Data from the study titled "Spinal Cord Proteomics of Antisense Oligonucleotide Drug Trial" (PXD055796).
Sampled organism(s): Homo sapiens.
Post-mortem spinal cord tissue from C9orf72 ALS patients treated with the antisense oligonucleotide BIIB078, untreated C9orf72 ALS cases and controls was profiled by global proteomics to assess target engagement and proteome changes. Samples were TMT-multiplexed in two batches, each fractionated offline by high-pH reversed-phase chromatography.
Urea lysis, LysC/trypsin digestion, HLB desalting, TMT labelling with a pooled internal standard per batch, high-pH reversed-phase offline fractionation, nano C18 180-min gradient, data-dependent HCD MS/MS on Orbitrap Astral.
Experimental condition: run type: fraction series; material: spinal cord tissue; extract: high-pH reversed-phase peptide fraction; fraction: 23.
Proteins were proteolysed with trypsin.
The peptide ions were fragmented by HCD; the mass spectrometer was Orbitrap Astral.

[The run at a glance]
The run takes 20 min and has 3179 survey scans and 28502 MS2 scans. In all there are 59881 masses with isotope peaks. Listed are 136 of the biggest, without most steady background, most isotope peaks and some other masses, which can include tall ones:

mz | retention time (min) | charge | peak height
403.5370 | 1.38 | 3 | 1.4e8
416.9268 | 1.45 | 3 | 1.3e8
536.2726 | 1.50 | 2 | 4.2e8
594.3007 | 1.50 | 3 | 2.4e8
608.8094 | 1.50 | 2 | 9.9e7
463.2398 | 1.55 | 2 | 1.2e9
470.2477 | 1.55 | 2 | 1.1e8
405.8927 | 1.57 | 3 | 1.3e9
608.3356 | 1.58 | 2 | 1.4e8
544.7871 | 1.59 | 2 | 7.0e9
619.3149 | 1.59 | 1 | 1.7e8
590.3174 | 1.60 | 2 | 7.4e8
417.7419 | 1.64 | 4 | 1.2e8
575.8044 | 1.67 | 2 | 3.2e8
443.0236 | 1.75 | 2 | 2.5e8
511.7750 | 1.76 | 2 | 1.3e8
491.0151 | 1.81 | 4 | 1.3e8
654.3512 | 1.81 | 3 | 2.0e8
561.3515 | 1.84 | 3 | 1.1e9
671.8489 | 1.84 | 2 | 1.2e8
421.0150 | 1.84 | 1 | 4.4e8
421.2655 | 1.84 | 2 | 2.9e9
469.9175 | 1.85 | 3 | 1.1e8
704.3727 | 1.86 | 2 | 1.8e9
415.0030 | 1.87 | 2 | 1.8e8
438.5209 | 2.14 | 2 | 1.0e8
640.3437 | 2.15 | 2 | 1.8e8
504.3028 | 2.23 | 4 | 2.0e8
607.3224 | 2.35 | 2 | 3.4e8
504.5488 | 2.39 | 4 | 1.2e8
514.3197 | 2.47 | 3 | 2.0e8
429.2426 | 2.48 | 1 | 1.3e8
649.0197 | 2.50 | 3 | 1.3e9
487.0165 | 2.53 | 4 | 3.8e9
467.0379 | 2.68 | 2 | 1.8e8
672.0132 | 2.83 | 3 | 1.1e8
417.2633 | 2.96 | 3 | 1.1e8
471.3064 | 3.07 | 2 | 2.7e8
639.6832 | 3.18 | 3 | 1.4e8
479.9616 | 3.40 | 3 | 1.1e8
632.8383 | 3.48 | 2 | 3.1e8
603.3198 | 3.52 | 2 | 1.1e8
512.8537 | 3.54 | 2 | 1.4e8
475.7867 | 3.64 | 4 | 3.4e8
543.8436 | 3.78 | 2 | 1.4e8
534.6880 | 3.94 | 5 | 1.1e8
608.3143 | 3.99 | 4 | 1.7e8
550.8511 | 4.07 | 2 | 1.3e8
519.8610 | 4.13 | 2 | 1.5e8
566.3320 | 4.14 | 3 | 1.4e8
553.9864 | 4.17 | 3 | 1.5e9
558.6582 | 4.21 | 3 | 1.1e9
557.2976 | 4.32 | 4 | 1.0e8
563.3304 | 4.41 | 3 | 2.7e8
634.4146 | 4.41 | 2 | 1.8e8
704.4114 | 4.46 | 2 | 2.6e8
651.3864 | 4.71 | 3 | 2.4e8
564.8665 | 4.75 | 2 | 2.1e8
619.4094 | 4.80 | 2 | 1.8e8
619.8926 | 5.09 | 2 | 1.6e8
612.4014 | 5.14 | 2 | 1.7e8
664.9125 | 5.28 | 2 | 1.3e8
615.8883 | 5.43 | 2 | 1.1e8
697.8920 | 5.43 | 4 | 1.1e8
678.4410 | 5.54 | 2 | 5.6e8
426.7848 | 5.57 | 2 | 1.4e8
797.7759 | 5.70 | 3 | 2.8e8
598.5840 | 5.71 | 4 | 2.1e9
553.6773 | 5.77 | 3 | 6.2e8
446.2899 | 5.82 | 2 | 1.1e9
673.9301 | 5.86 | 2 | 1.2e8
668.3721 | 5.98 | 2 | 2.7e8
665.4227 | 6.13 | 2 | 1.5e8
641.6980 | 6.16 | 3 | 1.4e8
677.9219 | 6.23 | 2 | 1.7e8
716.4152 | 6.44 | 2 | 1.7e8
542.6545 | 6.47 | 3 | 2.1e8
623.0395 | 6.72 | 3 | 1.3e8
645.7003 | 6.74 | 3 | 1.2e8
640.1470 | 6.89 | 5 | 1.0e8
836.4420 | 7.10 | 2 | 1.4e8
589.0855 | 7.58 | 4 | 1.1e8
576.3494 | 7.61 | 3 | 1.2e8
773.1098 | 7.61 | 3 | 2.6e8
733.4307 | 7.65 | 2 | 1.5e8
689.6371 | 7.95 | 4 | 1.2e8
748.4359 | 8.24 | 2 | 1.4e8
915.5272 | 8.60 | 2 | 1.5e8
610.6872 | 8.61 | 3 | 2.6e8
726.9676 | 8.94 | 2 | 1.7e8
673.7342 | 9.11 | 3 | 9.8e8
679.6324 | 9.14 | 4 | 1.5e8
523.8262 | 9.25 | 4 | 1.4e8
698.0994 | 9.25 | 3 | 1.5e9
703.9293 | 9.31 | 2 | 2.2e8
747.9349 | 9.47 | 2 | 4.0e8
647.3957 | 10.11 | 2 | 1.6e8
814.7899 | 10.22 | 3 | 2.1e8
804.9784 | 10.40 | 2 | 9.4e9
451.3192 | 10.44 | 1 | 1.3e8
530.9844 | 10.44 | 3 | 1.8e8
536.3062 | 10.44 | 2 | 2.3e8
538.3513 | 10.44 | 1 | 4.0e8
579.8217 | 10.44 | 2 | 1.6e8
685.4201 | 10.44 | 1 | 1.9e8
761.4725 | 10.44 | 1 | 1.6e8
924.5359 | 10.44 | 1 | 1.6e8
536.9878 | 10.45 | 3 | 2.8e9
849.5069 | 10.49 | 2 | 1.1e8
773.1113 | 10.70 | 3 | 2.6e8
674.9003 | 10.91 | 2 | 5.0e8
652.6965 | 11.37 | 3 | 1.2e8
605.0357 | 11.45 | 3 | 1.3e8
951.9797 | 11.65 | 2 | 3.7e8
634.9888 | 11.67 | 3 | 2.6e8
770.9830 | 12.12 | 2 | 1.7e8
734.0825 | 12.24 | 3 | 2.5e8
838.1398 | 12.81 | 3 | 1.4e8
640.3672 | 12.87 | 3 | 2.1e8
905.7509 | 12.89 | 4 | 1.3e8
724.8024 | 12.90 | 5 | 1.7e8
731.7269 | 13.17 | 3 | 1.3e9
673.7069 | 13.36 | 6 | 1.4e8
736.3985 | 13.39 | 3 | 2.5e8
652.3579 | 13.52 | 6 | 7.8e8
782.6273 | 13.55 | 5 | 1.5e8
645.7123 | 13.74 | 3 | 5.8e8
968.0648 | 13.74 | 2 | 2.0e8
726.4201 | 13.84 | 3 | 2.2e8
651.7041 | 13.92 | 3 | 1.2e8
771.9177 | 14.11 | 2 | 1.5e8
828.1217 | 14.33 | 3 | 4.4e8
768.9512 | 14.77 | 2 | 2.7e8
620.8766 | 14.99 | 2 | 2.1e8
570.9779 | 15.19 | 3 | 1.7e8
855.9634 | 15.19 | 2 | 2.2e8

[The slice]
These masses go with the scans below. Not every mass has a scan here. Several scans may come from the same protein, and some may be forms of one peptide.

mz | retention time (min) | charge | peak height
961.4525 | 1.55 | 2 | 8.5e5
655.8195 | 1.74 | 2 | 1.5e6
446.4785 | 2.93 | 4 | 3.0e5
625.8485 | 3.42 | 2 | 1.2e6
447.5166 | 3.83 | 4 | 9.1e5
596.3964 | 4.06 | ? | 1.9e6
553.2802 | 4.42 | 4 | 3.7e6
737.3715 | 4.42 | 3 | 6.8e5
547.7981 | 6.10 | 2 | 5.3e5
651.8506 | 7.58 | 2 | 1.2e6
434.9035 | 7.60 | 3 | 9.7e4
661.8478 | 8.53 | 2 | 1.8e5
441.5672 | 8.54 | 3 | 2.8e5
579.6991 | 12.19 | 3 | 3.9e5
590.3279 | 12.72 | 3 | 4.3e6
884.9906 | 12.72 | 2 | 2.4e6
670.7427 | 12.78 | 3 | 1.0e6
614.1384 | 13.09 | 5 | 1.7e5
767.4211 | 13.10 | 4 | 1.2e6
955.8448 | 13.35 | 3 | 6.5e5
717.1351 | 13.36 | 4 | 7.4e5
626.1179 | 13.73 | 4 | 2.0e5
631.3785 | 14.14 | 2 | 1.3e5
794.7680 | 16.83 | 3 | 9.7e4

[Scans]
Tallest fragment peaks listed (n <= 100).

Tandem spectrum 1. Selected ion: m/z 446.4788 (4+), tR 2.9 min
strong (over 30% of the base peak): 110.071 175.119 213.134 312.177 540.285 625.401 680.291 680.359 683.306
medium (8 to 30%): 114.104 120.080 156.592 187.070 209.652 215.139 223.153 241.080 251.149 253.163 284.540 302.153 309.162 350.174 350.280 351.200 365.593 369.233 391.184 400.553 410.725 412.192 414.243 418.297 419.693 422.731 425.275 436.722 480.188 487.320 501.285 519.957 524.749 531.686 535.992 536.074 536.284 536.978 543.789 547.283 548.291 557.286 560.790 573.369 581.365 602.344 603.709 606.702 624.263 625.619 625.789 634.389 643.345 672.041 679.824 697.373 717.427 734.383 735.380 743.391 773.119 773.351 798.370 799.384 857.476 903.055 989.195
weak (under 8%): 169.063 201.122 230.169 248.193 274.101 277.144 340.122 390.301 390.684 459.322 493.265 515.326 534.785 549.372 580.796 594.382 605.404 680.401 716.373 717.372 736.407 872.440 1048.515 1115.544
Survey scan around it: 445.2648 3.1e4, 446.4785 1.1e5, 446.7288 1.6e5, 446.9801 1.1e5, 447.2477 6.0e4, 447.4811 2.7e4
Suggested sequence: (+304.21)-LDSDHLEEDIHR - 99%
Protein: Neurofilament medium polypeptide (NEFM, P07197)
Matched peaks:
immonium H	110.071
y2++	156.592
y1	175.119
y3++	213.134
y2	312.177
int. SDH	340.122
y8+++	350.174
a1	390.301
y6-H2O++	390.684
b1	418.297
b5++	436.722
b6++	493.265
y4	540.285
b3-H2O	602.344
y10++	625.789
b9++	679.824
y11++	683.306
b4-H2O	717.372
b4	735.380
y6	798.370
b5	872.440
y8	1048.515

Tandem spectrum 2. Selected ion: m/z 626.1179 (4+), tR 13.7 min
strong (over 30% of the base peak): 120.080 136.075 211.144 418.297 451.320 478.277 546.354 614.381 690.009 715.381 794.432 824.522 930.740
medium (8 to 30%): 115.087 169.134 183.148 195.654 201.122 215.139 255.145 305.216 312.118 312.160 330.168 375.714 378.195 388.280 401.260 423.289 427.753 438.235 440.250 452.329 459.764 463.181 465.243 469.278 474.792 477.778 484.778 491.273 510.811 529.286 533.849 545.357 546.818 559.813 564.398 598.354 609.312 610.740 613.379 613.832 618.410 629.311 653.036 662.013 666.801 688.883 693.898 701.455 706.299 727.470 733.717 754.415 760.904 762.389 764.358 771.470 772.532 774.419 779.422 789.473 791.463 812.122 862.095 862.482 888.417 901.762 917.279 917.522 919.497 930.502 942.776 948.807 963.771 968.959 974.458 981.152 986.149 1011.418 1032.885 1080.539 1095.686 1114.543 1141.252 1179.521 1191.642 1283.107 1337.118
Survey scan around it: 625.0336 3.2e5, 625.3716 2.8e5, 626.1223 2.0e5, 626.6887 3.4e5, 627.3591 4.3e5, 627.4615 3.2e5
Suggested sequence: (+304.21)-LQPQTTYDITVLPIYK(+304.21) - 90%
Protein: Collagen alpha-1(XII) chain (COL12A1, Q99715)
Matched peaks:
immonium Y	136.075
whole tag	305.216
int. DIT	330.168
b1	418.297
y1	451.320
b2	546.354
y2	614.381
y3	727.470
b4	771.470
y4	824.522

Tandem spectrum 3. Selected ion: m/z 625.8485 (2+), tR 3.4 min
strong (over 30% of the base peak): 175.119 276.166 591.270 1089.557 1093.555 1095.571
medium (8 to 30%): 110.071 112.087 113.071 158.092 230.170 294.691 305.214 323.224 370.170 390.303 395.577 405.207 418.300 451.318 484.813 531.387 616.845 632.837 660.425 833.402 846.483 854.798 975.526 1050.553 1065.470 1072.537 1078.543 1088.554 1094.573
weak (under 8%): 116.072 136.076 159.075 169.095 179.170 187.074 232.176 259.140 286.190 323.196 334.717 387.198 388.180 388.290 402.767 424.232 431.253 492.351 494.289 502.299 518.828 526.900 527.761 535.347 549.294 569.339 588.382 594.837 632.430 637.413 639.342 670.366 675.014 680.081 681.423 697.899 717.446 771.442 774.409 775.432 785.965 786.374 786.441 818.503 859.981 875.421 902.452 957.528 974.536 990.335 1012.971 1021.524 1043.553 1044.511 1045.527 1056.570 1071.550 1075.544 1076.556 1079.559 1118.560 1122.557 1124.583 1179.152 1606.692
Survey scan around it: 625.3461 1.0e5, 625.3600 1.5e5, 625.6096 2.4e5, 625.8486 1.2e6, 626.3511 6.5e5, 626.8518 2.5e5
Suggested sequence: (+304.21)-LLEGEETR - 99%
Protein: Neurofilament medium polypeptide (NEFM, P07197) (or a close relative)
Matched peaks:
immonium R-NH3	112.087
y1-NH3	158.092
y1	175.119
y2-NH3	259.140
y2	276.166
whole tag	305.214
y3-H2O	387.198
y3-NH3	388.180
a1	390.303
y3	405.207
b1	418.300
b2	531.387
y5	591.270
precursor-H2O++	616.845
a3	632.430
b3	660.425
b4	717.446
y7	833.402
b5	846.483
b6-H2O	957.528
b6	975.526

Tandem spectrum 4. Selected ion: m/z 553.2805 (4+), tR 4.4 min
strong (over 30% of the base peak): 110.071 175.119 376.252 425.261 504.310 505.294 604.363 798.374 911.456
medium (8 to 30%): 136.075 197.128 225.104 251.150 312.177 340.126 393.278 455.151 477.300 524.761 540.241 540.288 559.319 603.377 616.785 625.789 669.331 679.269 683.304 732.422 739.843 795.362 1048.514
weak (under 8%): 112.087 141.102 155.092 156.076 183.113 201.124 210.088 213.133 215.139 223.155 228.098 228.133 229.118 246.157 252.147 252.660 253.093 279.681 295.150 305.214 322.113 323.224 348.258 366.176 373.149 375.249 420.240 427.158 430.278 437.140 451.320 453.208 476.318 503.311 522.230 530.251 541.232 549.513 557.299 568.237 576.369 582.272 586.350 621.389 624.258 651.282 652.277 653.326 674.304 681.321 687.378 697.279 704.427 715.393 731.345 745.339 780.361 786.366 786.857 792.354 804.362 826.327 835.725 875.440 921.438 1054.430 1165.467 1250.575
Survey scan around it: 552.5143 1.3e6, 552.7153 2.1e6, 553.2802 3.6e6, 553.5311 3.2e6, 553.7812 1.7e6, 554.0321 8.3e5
Against scan 1, the neutral mass is about 427.21 Da heavier. Shared peaks include scan 1's y1, y2, y3++, y4, y6, y8, y10++ and y11++.
Suggested sequence: (+304.21)-AQVQ(+0.98)LDSDHLEEDIHR - 85%; else (+304.21)-AQ(+0.98)VQLDSDHLEEDIHR - 15%
The doubt is over which residue is modified.
Protein: Neurofilament medium polypeptide (NEFM, P07197)
Matched peaks (best match):
immonium H	110.071
immonium R-NH3	112.087
y1	175.119
int. VQ(+0.98)-CO	201.124
y3++	213.133
int. HL-CO	223.155
int. QV	228.133
int. VQ(+0.98)	229.118
int. HL	251.150
int. DH	253.093
y2-NH3	295.150
whole tag	305.214
y2	312.177
int. SDH-H2O	322.113
int. SDH	340.126
a1	348.258
int. DHL	366.176
b1	376.252
y3	425.261
int. SDHL	453.208
int. DSDH	455.151
a2	476.318
b2	504.310
y8++	524.761
y4	540.288
y9++	582.272
b3-NH3	586.350
b3	603.377
y10-H2O++	616.785
y10++	625.789
y5	669.331
y11-H2O++	674.304
y11++	683.304
a4	704.427
b4-NH3	715.393
b4	732.422
y12++	739.843
y6-H2O	780.361
y13-H2O++	795.362
y6	798.374
y13++	804.362
y7	911.456
y8	1048.514
y10	1250.575

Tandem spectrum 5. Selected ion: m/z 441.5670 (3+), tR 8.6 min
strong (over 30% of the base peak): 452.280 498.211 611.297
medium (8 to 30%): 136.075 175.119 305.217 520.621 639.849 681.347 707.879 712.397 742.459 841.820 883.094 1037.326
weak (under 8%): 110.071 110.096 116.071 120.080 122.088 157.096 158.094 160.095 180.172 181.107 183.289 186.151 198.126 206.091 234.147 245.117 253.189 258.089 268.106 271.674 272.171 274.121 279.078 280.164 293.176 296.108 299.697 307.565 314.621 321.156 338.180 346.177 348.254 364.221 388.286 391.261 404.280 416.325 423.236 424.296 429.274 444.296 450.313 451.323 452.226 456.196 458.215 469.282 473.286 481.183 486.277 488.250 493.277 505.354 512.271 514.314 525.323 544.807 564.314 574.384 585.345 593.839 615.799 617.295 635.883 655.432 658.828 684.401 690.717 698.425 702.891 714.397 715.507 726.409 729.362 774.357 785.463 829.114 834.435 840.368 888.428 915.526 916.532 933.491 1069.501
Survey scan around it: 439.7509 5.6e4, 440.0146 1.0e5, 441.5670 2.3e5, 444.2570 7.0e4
Suggested sequence: (+304.21)-FPYLC(+57.02)YR - 95%
Protein: Sodium- and chloride-dependent glycine transporter 1 (SLC6A9, P48067)
Matched peaks:
immonium F	120.080
immonium Y	136.075
y1-NH3	158.094
y1	175.119
int. LC(+57.02)	274.121
y2-NH3	321.156
y2	338.180
b1	452.280
y3-NH3	481.183
y3	498.211
y4	611.297
a3	684.401
b3	712.397
y5	774.357

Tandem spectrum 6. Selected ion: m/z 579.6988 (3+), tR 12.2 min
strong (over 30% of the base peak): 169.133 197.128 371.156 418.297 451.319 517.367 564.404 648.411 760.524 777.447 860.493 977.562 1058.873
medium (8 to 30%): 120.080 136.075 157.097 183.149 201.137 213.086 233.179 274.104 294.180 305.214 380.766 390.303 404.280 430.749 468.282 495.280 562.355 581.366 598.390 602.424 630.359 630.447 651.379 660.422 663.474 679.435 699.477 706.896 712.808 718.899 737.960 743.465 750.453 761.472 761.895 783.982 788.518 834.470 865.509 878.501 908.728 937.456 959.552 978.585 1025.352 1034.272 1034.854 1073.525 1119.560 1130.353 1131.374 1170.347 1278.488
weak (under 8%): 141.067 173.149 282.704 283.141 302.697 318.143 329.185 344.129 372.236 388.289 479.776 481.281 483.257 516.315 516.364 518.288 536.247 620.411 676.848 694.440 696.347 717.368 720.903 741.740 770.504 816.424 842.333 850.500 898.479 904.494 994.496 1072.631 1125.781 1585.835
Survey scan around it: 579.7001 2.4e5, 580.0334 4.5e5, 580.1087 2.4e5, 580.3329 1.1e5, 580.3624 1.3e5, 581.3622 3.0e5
Suggested sequence: (+304.21)-IVMETVPVLK(+304.21) - 99%
Protein: NF-kappa-B essential modulator (IKBKG, Q9Y6K9)
Matched peaks:
y2++	282.704
whole tag	305.214
y4++	380.766
a1	390.303
b1	418.297
y1	451.319
b2	517.367
y2	564.404
a3	620.411
b3	648.411
y3	663.474
y4	760.524
b4	777.447
a5	850.500
b5-H2O	860.493
b5	878.501
b6-H2O	959.552
b6	977.562

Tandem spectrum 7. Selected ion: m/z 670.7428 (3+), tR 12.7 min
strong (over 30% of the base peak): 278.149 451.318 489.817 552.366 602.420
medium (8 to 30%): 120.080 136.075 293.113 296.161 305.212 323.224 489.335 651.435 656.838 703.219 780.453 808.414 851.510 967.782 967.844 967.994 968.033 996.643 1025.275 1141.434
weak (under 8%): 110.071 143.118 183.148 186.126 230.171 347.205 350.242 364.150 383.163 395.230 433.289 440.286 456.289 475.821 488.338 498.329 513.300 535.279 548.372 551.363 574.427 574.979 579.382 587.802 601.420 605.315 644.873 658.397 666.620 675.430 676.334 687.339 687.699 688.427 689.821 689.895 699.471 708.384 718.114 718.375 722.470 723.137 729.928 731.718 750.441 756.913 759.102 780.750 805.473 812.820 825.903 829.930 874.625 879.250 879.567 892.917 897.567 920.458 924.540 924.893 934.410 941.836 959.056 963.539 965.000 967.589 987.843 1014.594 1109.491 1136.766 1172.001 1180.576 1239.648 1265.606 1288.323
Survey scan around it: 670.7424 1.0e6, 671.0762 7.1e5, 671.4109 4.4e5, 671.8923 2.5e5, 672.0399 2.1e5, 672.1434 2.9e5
Suggested sequence: (+304.21)-LALPPTVYEAVTK(+304.21) - 99%
Protein: Glucose-6-phosphate 1-dehydrogenase (G6PD, P11413)
Matched peaks:
immonium Y	136.075
int. PPT-H2O	278.149
int. PPT	296.161
whole tag	305.212
int. YEA	364.150
int. PPTV	395.230
y1	451.318
b2	489.335
y2	552.366
a3	574.427
b3	602.420
y3	651.435
b4	699.471
y4	722.470
y5	851.510
b6-H2O	879.567
b6	897.567
b7	996.643

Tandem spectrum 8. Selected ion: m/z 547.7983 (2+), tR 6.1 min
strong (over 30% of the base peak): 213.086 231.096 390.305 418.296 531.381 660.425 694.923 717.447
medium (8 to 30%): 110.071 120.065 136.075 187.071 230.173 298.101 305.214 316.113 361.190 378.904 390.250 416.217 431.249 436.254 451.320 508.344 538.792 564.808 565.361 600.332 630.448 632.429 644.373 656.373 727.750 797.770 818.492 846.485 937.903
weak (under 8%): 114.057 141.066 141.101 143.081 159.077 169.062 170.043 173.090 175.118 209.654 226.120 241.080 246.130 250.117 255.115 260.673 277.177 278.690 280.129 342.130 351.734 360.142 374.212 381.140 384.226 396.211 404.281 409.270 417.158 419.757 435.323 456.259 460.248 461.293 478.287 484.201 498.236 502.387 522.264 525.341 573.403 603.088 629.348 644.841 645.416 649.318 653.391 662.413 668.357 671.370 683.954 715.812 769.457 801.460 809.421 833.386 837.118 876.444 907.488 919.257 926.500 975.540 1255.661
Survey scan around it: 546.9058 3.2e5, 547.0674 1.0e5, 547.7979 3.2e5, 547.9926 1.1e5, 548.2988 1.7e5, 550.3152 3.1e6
Relative to scan 3, this peptide measures about 156.10 Da lighter. Recurring here: scan 3's b1, b2, b3, b4, b5 and b6. Moved by the same mass: that scan's y2 to 120.065 (y1 here).
Suggested sequence: (+304.21)-LLEGEET - 95%
Protein: Neurofilament medium polypeptide (NEFM, P07197) (or a close relative)
Matched peaks:
y1	120.065
y2-H2O	231.096
int. EGE-H2O	298.101
whole tag	305.214
int. EGE	316.113
y3-H2O	360.142
a1	390.305
y4-H2O	417.158
b1	418.296
b2	531.381
precursor-H2O++	538.792
a3	632.429
b3	660.425
b4	717.447
a5	818.492
b5	846.485
b6	975.540

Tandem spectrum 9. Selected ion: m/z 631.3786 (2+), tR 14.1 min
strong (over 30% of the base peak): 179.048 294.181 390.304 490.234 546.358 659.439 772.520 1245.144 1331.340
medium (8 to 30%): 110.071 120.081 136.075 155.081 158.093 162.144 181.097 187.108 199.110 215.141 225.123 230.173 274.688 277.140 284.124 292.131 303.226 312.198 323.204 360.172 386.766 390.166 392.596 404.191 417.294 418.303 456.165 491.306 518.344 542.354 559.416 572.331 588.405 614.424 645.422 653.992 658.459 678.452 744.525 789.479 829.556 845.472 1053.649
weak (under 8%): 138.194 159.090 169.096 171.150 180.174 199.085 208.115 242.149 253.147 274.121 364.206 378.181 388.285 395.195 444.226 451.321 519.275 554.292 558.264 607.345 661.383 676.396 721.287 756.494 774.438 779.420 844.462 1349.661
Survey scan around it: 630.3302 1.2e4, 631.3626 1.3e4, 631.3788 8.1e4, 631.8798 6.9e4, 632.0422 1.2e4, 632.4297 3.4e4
Suggested sequence: (+304.21)-LQIIPTLC(+57.02) - 98%
Protein: Gasdermin-E (GSDME, O60443)
Matched peaks:
y1	179.048
y2-H2O	274.121
y2	292.131
a1	390.304
b1	418.303
y4	490.234
b2	546.358
b3	659.439
a4	744.525
b4	772.520
y7	844.462

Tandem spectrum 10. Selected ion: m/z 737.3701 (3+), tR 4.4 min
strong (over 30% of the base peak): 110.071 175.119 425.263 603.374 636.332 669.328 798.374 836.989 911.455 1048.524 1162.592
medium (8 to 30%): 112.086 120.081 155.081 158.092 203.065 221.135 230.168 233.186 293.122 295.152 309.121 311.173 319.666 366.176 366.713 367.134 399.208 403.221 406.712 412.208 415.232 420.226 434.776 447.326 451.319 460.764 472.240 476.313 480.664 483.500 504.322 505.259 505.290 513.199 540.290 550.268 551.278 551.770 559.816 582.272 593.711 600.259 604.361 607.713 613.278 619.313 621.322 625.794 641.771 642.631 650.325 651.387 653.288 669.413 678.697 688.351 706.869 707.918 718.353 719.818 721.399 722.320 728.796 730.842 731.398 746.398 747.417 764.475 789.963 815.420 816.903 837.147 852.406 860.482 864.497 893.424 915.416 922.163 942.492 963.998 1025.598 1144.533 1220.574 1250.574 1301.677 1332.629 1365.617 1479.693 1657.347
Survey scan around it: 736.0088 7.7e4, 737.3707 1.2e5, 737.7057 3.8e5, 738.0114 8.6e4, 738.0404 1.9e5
Same neutral mass as scan 4, in a different charge state and at about the same time. A modification may sit on another residue here, which would move the fragments between the two sites. Recurring here: that scan's y4, y5, y6, y7, y8, y9++, y10 and y10++.
Suggested sequence: (+304.21)-AQ(+0.98)VQLDSDHLEEDIHR - 95%
Protein: Neurofilament medium polypeptide (NEFM, P07197)
Matched peaks:
immonium H	110.071
immonium R-NH3	112.086
y1-NH3	158.092
y1	175.119
y2-NH3	295.152
int. DHL	366.176
y3	425.263
b2	505.290
y4	540.290
y9++	582.272
b3	604.361
y10++	625.794
b9++	650.325
y5	669.328
b10++	706.869
y12-H2O++	730.842
y6	798.374
b13++	893.424
y7	911.455
y8	1048.524
b8	1162.592
y10	1250.574
y11	1365.617

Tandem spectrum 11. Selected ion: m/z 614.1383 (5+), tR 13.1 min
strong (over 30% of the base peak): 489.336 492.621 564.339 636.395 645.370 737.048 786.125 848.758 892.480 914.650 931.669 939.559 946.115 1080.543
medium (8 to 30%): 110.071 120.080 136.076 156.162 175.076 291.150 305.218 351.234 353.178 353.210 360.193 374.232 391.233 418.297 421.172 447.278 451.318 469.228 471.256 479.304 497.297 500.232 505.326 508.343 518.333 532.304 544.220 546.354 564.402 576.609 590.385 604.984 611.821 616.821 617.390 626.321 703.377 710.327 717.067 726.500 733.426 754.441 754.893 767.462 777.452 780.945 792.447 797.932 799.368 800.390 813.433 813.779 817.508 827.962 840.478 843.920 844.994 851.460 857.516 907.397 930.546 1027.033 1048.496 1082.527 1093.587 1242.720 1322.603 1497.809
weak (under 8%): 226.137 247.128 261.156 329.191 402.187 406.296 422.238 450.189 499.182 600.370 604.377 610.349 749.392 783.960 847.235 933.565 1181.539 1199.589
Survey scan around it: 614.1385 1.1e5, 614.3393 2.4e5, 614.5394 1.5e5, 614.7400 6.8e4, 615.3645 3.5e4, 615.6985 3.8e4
Suggested sequence: (+304.21)-LAQLQVAYHQLFQEYDNHIK(+304.21) - 99%
Protein: NF-kappa-B essential modulator (IKBKG, Q9Y6K9)
Matched peaks:
immonium H	110.071
immonium F	120.080
immonium Y	136.076
y3++	351.234
b1	418.297
y1	451.318
b2	489.336
y2	564.402
b3-NH3	600.370
y7++	611.821
b3	617.390
y15+++	737.048
y6	1093.587

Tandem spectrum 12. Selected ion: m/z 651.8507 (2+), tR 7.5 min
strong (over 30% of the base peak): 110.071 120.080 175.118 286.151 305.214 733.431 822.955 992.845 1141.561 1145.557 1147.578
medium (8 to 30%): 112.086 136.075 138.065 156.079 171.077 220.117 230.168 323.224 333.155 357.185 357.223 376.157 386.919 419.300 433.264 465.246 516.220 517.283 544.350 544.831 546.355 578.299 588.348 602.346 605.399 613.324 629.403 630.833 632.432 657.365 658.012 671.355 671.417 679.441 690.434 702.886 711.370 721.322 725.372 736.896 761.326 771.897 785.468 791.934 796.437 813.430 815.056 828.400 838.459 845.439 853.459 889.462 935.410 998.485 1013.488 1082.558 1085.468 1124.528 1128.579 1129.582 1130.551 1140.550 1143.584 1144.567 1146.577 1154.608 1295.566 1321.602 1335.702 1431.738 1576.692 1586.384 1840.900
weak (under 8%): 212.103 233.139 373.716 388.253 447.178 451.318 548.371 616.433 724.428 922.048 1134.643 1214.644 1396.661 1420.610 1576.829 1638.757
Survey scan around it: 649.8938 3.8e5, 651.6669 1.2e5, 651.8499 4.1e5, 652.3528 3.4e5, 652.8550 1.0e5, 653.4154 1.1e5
Suggested sequence: (+304.21)-C(+57.02)LFAGFQR - 99%
Protein: Heterogeneous nuclear ribonucleoprotein U (HNRNPU, Q00839)
Matched peaks:
immonium R-NH3	112.086
immonium F	120.080
y1	175.118
y2-NH3	286.151
whole tag	305.214
b1	465.246
y5	578.299
y6	725.372
b4	796.437
y7	838.459
b5	853.459
b7	1128.579

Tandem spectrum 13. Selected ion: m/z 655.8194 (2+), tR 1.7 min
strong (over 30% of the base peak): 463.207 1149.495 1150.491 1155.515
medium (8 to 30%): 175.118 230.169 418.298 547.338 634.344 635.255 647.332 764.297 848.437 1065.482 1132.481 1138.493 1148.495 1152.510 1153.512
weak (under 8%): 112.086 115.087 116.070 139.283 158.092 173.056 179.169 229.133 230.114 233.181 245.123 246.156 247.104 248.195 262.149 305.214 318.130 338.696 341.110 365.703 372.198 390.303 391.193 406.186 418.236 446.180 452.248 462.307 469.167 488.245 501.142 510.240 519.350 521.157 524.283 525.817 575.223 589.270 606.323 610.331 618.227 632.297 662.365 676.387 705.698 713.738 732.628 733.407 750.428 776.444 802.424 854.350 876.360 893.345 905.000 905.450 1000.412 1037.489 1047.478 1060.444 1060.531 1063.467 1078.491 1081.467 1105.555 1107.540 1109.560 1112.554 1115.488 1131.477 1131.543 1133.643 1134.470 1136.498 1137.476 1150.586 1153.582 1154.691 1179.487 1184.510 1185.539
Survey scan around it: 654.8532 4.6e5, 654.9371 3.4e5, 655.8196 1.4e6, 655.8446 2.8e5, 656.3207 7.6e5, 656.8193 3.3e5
Suggested sequence: (+304.21)-LEEGDGC(+57.02)AR - 99%
Protein: Isoform 2 of Alpha-adducin (ADD1, P35611-2) (or a close relative)
Matched peaks:
immonium R-NH3	112.086
y1-NH3	158.092
y1	175.118
y2	246.156
whole tag	305.214
y6++	318.130
a1	390.303
y3	406.186
b1	418.298
y4-NH3	446.180
y4	463.207
a2	519.350
b2	547.338
y6-NH3	618.227
y6	635.255
b3	676.387
b4	733.407
y7	764.297
b5	848.437
y8	893.345
b6	905.450
a7	1037.489
b7-H2O	1047.478
b7	1065.482

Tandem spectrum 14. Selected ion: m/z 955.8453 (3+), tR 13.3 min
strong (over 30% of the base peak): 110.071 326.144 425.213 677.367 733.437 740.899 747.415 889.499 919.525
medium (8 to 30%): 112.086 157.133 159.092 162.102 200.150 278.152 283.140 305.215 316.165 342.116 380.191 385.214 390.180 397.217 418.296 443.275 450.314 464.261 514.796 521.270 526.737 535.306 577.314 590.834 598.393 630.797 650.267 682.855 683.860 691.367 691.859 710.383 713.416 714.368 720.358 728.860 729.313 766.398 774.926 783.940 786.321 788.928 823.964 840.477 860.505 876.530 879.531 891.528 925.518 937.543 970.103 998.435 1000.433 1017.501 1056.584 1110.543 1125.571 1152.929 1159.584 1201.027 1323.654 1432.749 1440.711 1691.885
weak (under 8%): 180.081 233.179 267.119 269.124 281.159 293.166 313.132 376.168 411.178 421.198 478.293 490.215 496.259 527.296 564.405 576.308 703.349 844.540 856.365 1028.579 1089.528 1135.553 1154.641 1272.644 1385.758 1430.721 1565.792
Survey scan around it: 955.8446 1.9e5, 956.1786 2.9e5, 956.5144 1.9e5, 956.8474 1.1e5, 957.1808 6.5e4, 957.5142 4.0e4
Suggested sequence: (+304.21)-LSLDWHPNNVLLAAGSC(+57.02)DFK(+304.21) - 99%
Protein: Actin-related protein 2/3 complex subunit 1A (ARPC1A, Q92747) (or a close relative)
Matched peaks:
immonium H	110.071
immonium W	159.092
whole tag	305.215
int. PNN	326.144
b1	418.296
int. WHP	421.198
int. PNNV	425.213
b7++	577.314
y2	598.393
b9-NH3++	682.855
b9++	691.367
y3	713.416
b4	733.437
b10++	740.899
b11-NH3++	788.928
b13++	889.499
a5	891.528
b5	919.525
y6	1017.501
b6	1056.584
b18-H2O++	1125.571
y8	1159.584
y9	1272.644
y10	1385.758

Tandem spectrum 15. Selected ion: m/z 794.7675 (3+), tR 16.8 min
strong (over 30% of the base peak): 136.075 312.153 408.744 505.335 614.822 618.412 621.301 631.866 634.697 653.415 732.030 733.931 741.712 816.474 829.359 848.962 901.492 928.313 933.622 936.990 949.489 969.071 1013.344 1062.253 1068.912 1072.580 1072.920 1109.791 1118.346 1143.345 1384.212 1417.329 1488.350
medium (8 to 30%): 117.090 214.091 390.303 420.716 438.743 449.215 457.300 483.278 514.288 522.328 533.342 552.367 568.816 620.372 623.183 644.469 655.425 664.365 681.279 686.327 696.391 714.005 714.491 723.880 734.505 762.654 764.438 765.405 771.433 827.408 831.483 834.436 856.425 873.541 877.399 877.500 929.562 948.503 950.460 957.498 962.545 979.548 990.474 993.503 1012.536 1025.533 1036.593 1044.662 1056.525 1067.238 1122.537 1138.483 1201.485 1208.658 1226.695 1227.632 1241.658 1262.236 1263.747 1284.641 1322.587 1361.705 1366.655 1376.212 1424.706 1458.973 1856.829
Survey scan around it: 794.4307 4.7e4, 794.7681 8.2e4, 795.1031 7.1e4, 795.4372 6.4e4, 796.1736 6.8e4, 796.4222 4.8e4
Suggested sequence: (+304.21)-VTPVDYLLGVADLTGELM(+15.99)R - 90%
Protein: Translin-associated protein X (TSNAX, Q99598)
Matched peaks:
immonium Y	136.075
b2	505.335
y5	621.301
y7-CH4SO	771.433
b5	816.474
y8	950.460
y9-CH4SO	957.498
b6	979.548

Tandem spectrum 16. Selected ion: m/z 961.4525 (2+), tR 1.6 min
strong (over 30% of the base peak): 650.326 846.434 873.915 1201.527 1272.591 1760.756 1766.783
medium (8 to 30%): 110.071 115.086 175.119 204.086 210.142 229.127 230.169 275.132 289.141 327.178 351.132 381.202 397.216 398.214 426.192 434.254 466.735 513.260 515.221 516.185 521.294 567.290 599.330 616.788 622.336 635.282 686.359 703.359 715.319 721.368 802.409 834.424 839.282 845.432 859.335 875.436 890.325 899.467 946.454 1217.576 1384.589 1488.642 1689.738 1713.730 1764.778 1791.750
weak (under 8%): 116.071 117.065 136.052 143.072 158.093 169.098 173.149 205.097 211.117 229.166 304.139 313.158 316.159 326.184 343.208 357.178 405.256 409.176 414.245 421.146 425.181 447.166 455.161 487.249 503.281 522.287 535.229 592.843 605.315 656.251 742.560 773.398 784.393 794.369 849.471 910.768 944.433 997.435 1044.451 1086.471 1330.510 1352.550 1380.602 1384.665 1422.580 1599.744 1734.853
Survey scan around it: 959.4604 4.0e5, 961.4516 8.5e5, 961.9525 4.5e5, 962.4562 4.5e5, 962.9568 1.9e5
Suggested sequence: (+304.21)-ESEAPGGGC(+57.02)SSGGAAPAR - 99%
Protein: Sodium- and chloride-dependent GABA transporter 3 (SLC6A11, P48066)
Matched peaks:
y1-NH3	158.093
y1	175.119
y2-NH3	229.127
y3-NH3	326.184
y3	343.208
y4-NH3	397.216
y4	414.245
b1	434.254
b2-H2O	503.281
y12-H2O++	515.221
int. PGGGC(+57.02)S	516.185
b2	521.294
y7	599.330
a3	622.336
b3	650.326
y8	686.359
b4-H2O	703.359
b4	721.368
y9	773.398
b6	875.436
y13-H2O	1086.471
y14	1201.527
y15	1272.591
b12	1380.602
y16-NH3	1384.589
y17	1488.642

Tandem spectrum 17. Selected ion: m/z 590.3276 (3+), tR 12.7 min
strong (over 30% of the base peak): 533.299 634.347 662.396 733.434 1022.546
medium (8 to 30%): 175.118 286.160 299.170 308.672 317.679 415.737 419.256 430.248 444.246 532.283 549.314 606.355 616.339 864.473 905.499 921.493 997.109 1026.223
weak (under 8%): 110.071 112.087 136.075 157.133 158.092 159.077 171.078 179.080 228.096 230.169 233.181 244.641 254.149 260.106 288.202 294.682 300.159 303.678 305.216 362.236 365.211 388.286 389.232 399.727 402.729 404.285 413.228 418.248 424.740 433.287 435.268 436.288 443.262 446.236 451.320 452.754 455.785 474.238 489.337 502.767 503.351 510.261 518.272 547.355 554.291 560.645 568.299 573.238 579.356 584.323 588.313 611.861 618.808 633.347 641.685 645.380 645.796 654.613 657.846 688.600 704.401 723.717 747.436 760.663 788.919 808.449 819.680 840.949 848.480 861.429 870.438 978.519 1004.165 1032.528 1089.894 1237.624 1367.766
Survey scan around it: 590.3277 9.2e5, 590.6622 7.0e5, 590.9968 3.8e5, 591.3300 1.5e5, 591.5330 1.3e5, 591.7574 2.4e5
Suggested sequence: (+304.21)-GGNTLTGMALNFIR - 99%
Protein: Collagen alpha-1(XII) chain (COL12A1, Q99715)
Matched peaks:
immonium R-NH3	112.087
y1-NH3	158.092
int. TG	159.077
y1	175.118
int. GMA	260.106
y2	288.202
int. ALN	299.170
whole tag	305.216
b1	362.236
y3-NH3	418.248
b2	419.256
y3	435.268
int. ALNF	446.236
y9-H2O++	502.767
y4-NH3	532.283
b3	533.299
y4	549.314
precursor-H2O+++	584.323
a4	606.355
b4-H2O	616.339
b4	634.347
y5	662.396
y6	733.434
b5	747.436
b6	848.480
y7	864.473
b7	905.499
y8	921.493
y9	1022.546

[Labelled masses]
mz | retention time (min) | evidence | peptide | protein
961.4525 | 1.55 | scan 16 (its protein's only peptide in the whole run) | (+304.21)-ESEAPGGGC(+57.02)SSGGAAPAR | SLC6A11 (rests on one peptide)
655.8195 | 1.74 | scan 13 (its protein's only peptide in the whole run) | (+304.21)-LEEGDGC(+57.02)AR | ADD1 (or a close relative) (rests on one peptide)
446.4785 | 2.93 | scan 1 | (+304.21)-LDSDHLEEDIHR | NEFM
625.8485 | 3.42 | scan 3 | (+304.21)-LLEGEETR | NEFM (or a close relative)
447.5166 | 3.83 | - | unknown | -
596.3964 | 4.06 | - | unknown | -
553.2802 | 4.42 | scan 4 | (+304.21)-AQVQ(+0.98)LDSDHLEEDIHR (site uncertain) | NEFM
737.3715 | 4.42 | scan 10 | (+304.21)-AQ(+0.98)VQLDSDHLEEDIHR | NEFM
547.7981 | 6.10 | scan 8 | (+304.21)-LLEGEET | NEFM (or a close relative)
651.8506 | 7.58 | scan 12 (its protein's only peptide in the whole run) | (+304.21)-C(+57.02)LFAGFQR | HNRNPU (rests on one peptide)
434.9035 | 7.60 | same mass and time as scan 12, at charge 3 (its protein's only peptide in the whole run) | (+304.21)-C(+57.02)LFAGFQR | HNRNPU (rests on one peptide)
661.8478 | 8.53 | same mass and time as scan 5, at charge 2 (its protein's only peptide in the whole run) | (+304.21)-FPYLC(+57.02)YR | SLC6A9 (rests on one peptide)
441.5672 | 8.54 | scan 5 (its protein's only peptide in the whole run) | (+304.21)-FPYLC(+57.02)YR | SLC6A9 (rests on one peptide)
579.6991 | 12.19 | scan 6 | (+304.21)-IVMETVPVLK(+304.21) | IKBKG
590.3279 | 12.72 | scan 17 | (+304.21)-GGNTLTGMALNFIR | COL12A1
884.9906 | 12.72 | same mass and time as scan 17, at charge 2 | (+304.21)-GGNTLTGMALNFIR | COL12A1
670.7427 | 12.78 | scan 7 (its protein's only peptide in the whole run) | (+304.21)-LALPPTVYEAVTK(+304.21) | G6PD (rests on one peptide)
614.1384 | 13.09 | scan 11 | (+304.21)-LAQLQVAYHQLFQEYDNHIK(+304.21) | IKBKG
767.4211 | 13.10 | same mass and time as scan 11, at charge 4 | (+304.21)-LAQLQVAYHQLFQEYDNHIK(+304.21) | IKBKG
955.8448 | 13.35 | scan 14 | (+304.21)-LSLDWHPNNVLLAAGSC(+57.02)DFK(+304.21) | ARPC1A (or a close relative)
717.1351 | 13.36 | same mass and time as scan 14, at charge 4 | (+304.21)-LSLDWHPNNVLLAAGSC(+57.02)DFK(+304.21) | ARPC1A (or a close relative)
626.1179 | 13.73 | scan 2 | (+304.21)-LQPQTTYDITVLPIYK(+304.21) | COL12A1
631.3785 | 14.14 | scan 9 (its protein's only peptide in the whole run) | (+304.21)-LQIIPTLC(+57.02) | GSDME (rests on one peptide)
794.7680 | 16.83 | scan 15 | (+304.21)-VTPVDYLLGVADLTGELM(+15.99)R | TSNAX

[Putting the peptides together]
- Scans 1, 3, 4, 8 and 10: 4 peptides of Neurofilament medium polypeptide (NEFM, P07197). These scans cover residues 169-184 and 404-411 of its 916 residues. 2 of the peptides could also come from a close relative.
- Scans 2 and 17: 2 peptides of Collagen alpha-1(XII) chain (COL12A1, Q99715). These scans cover residues 1055-1070 and 1273-1286 of its 3063 residues.
- Scans 6 and 11: 2 peptides of NF-kappa-B essential modulator (IKBKG, Q9Y6K9). These scans cover residues 227-246 and 293-302 of its 419 residues.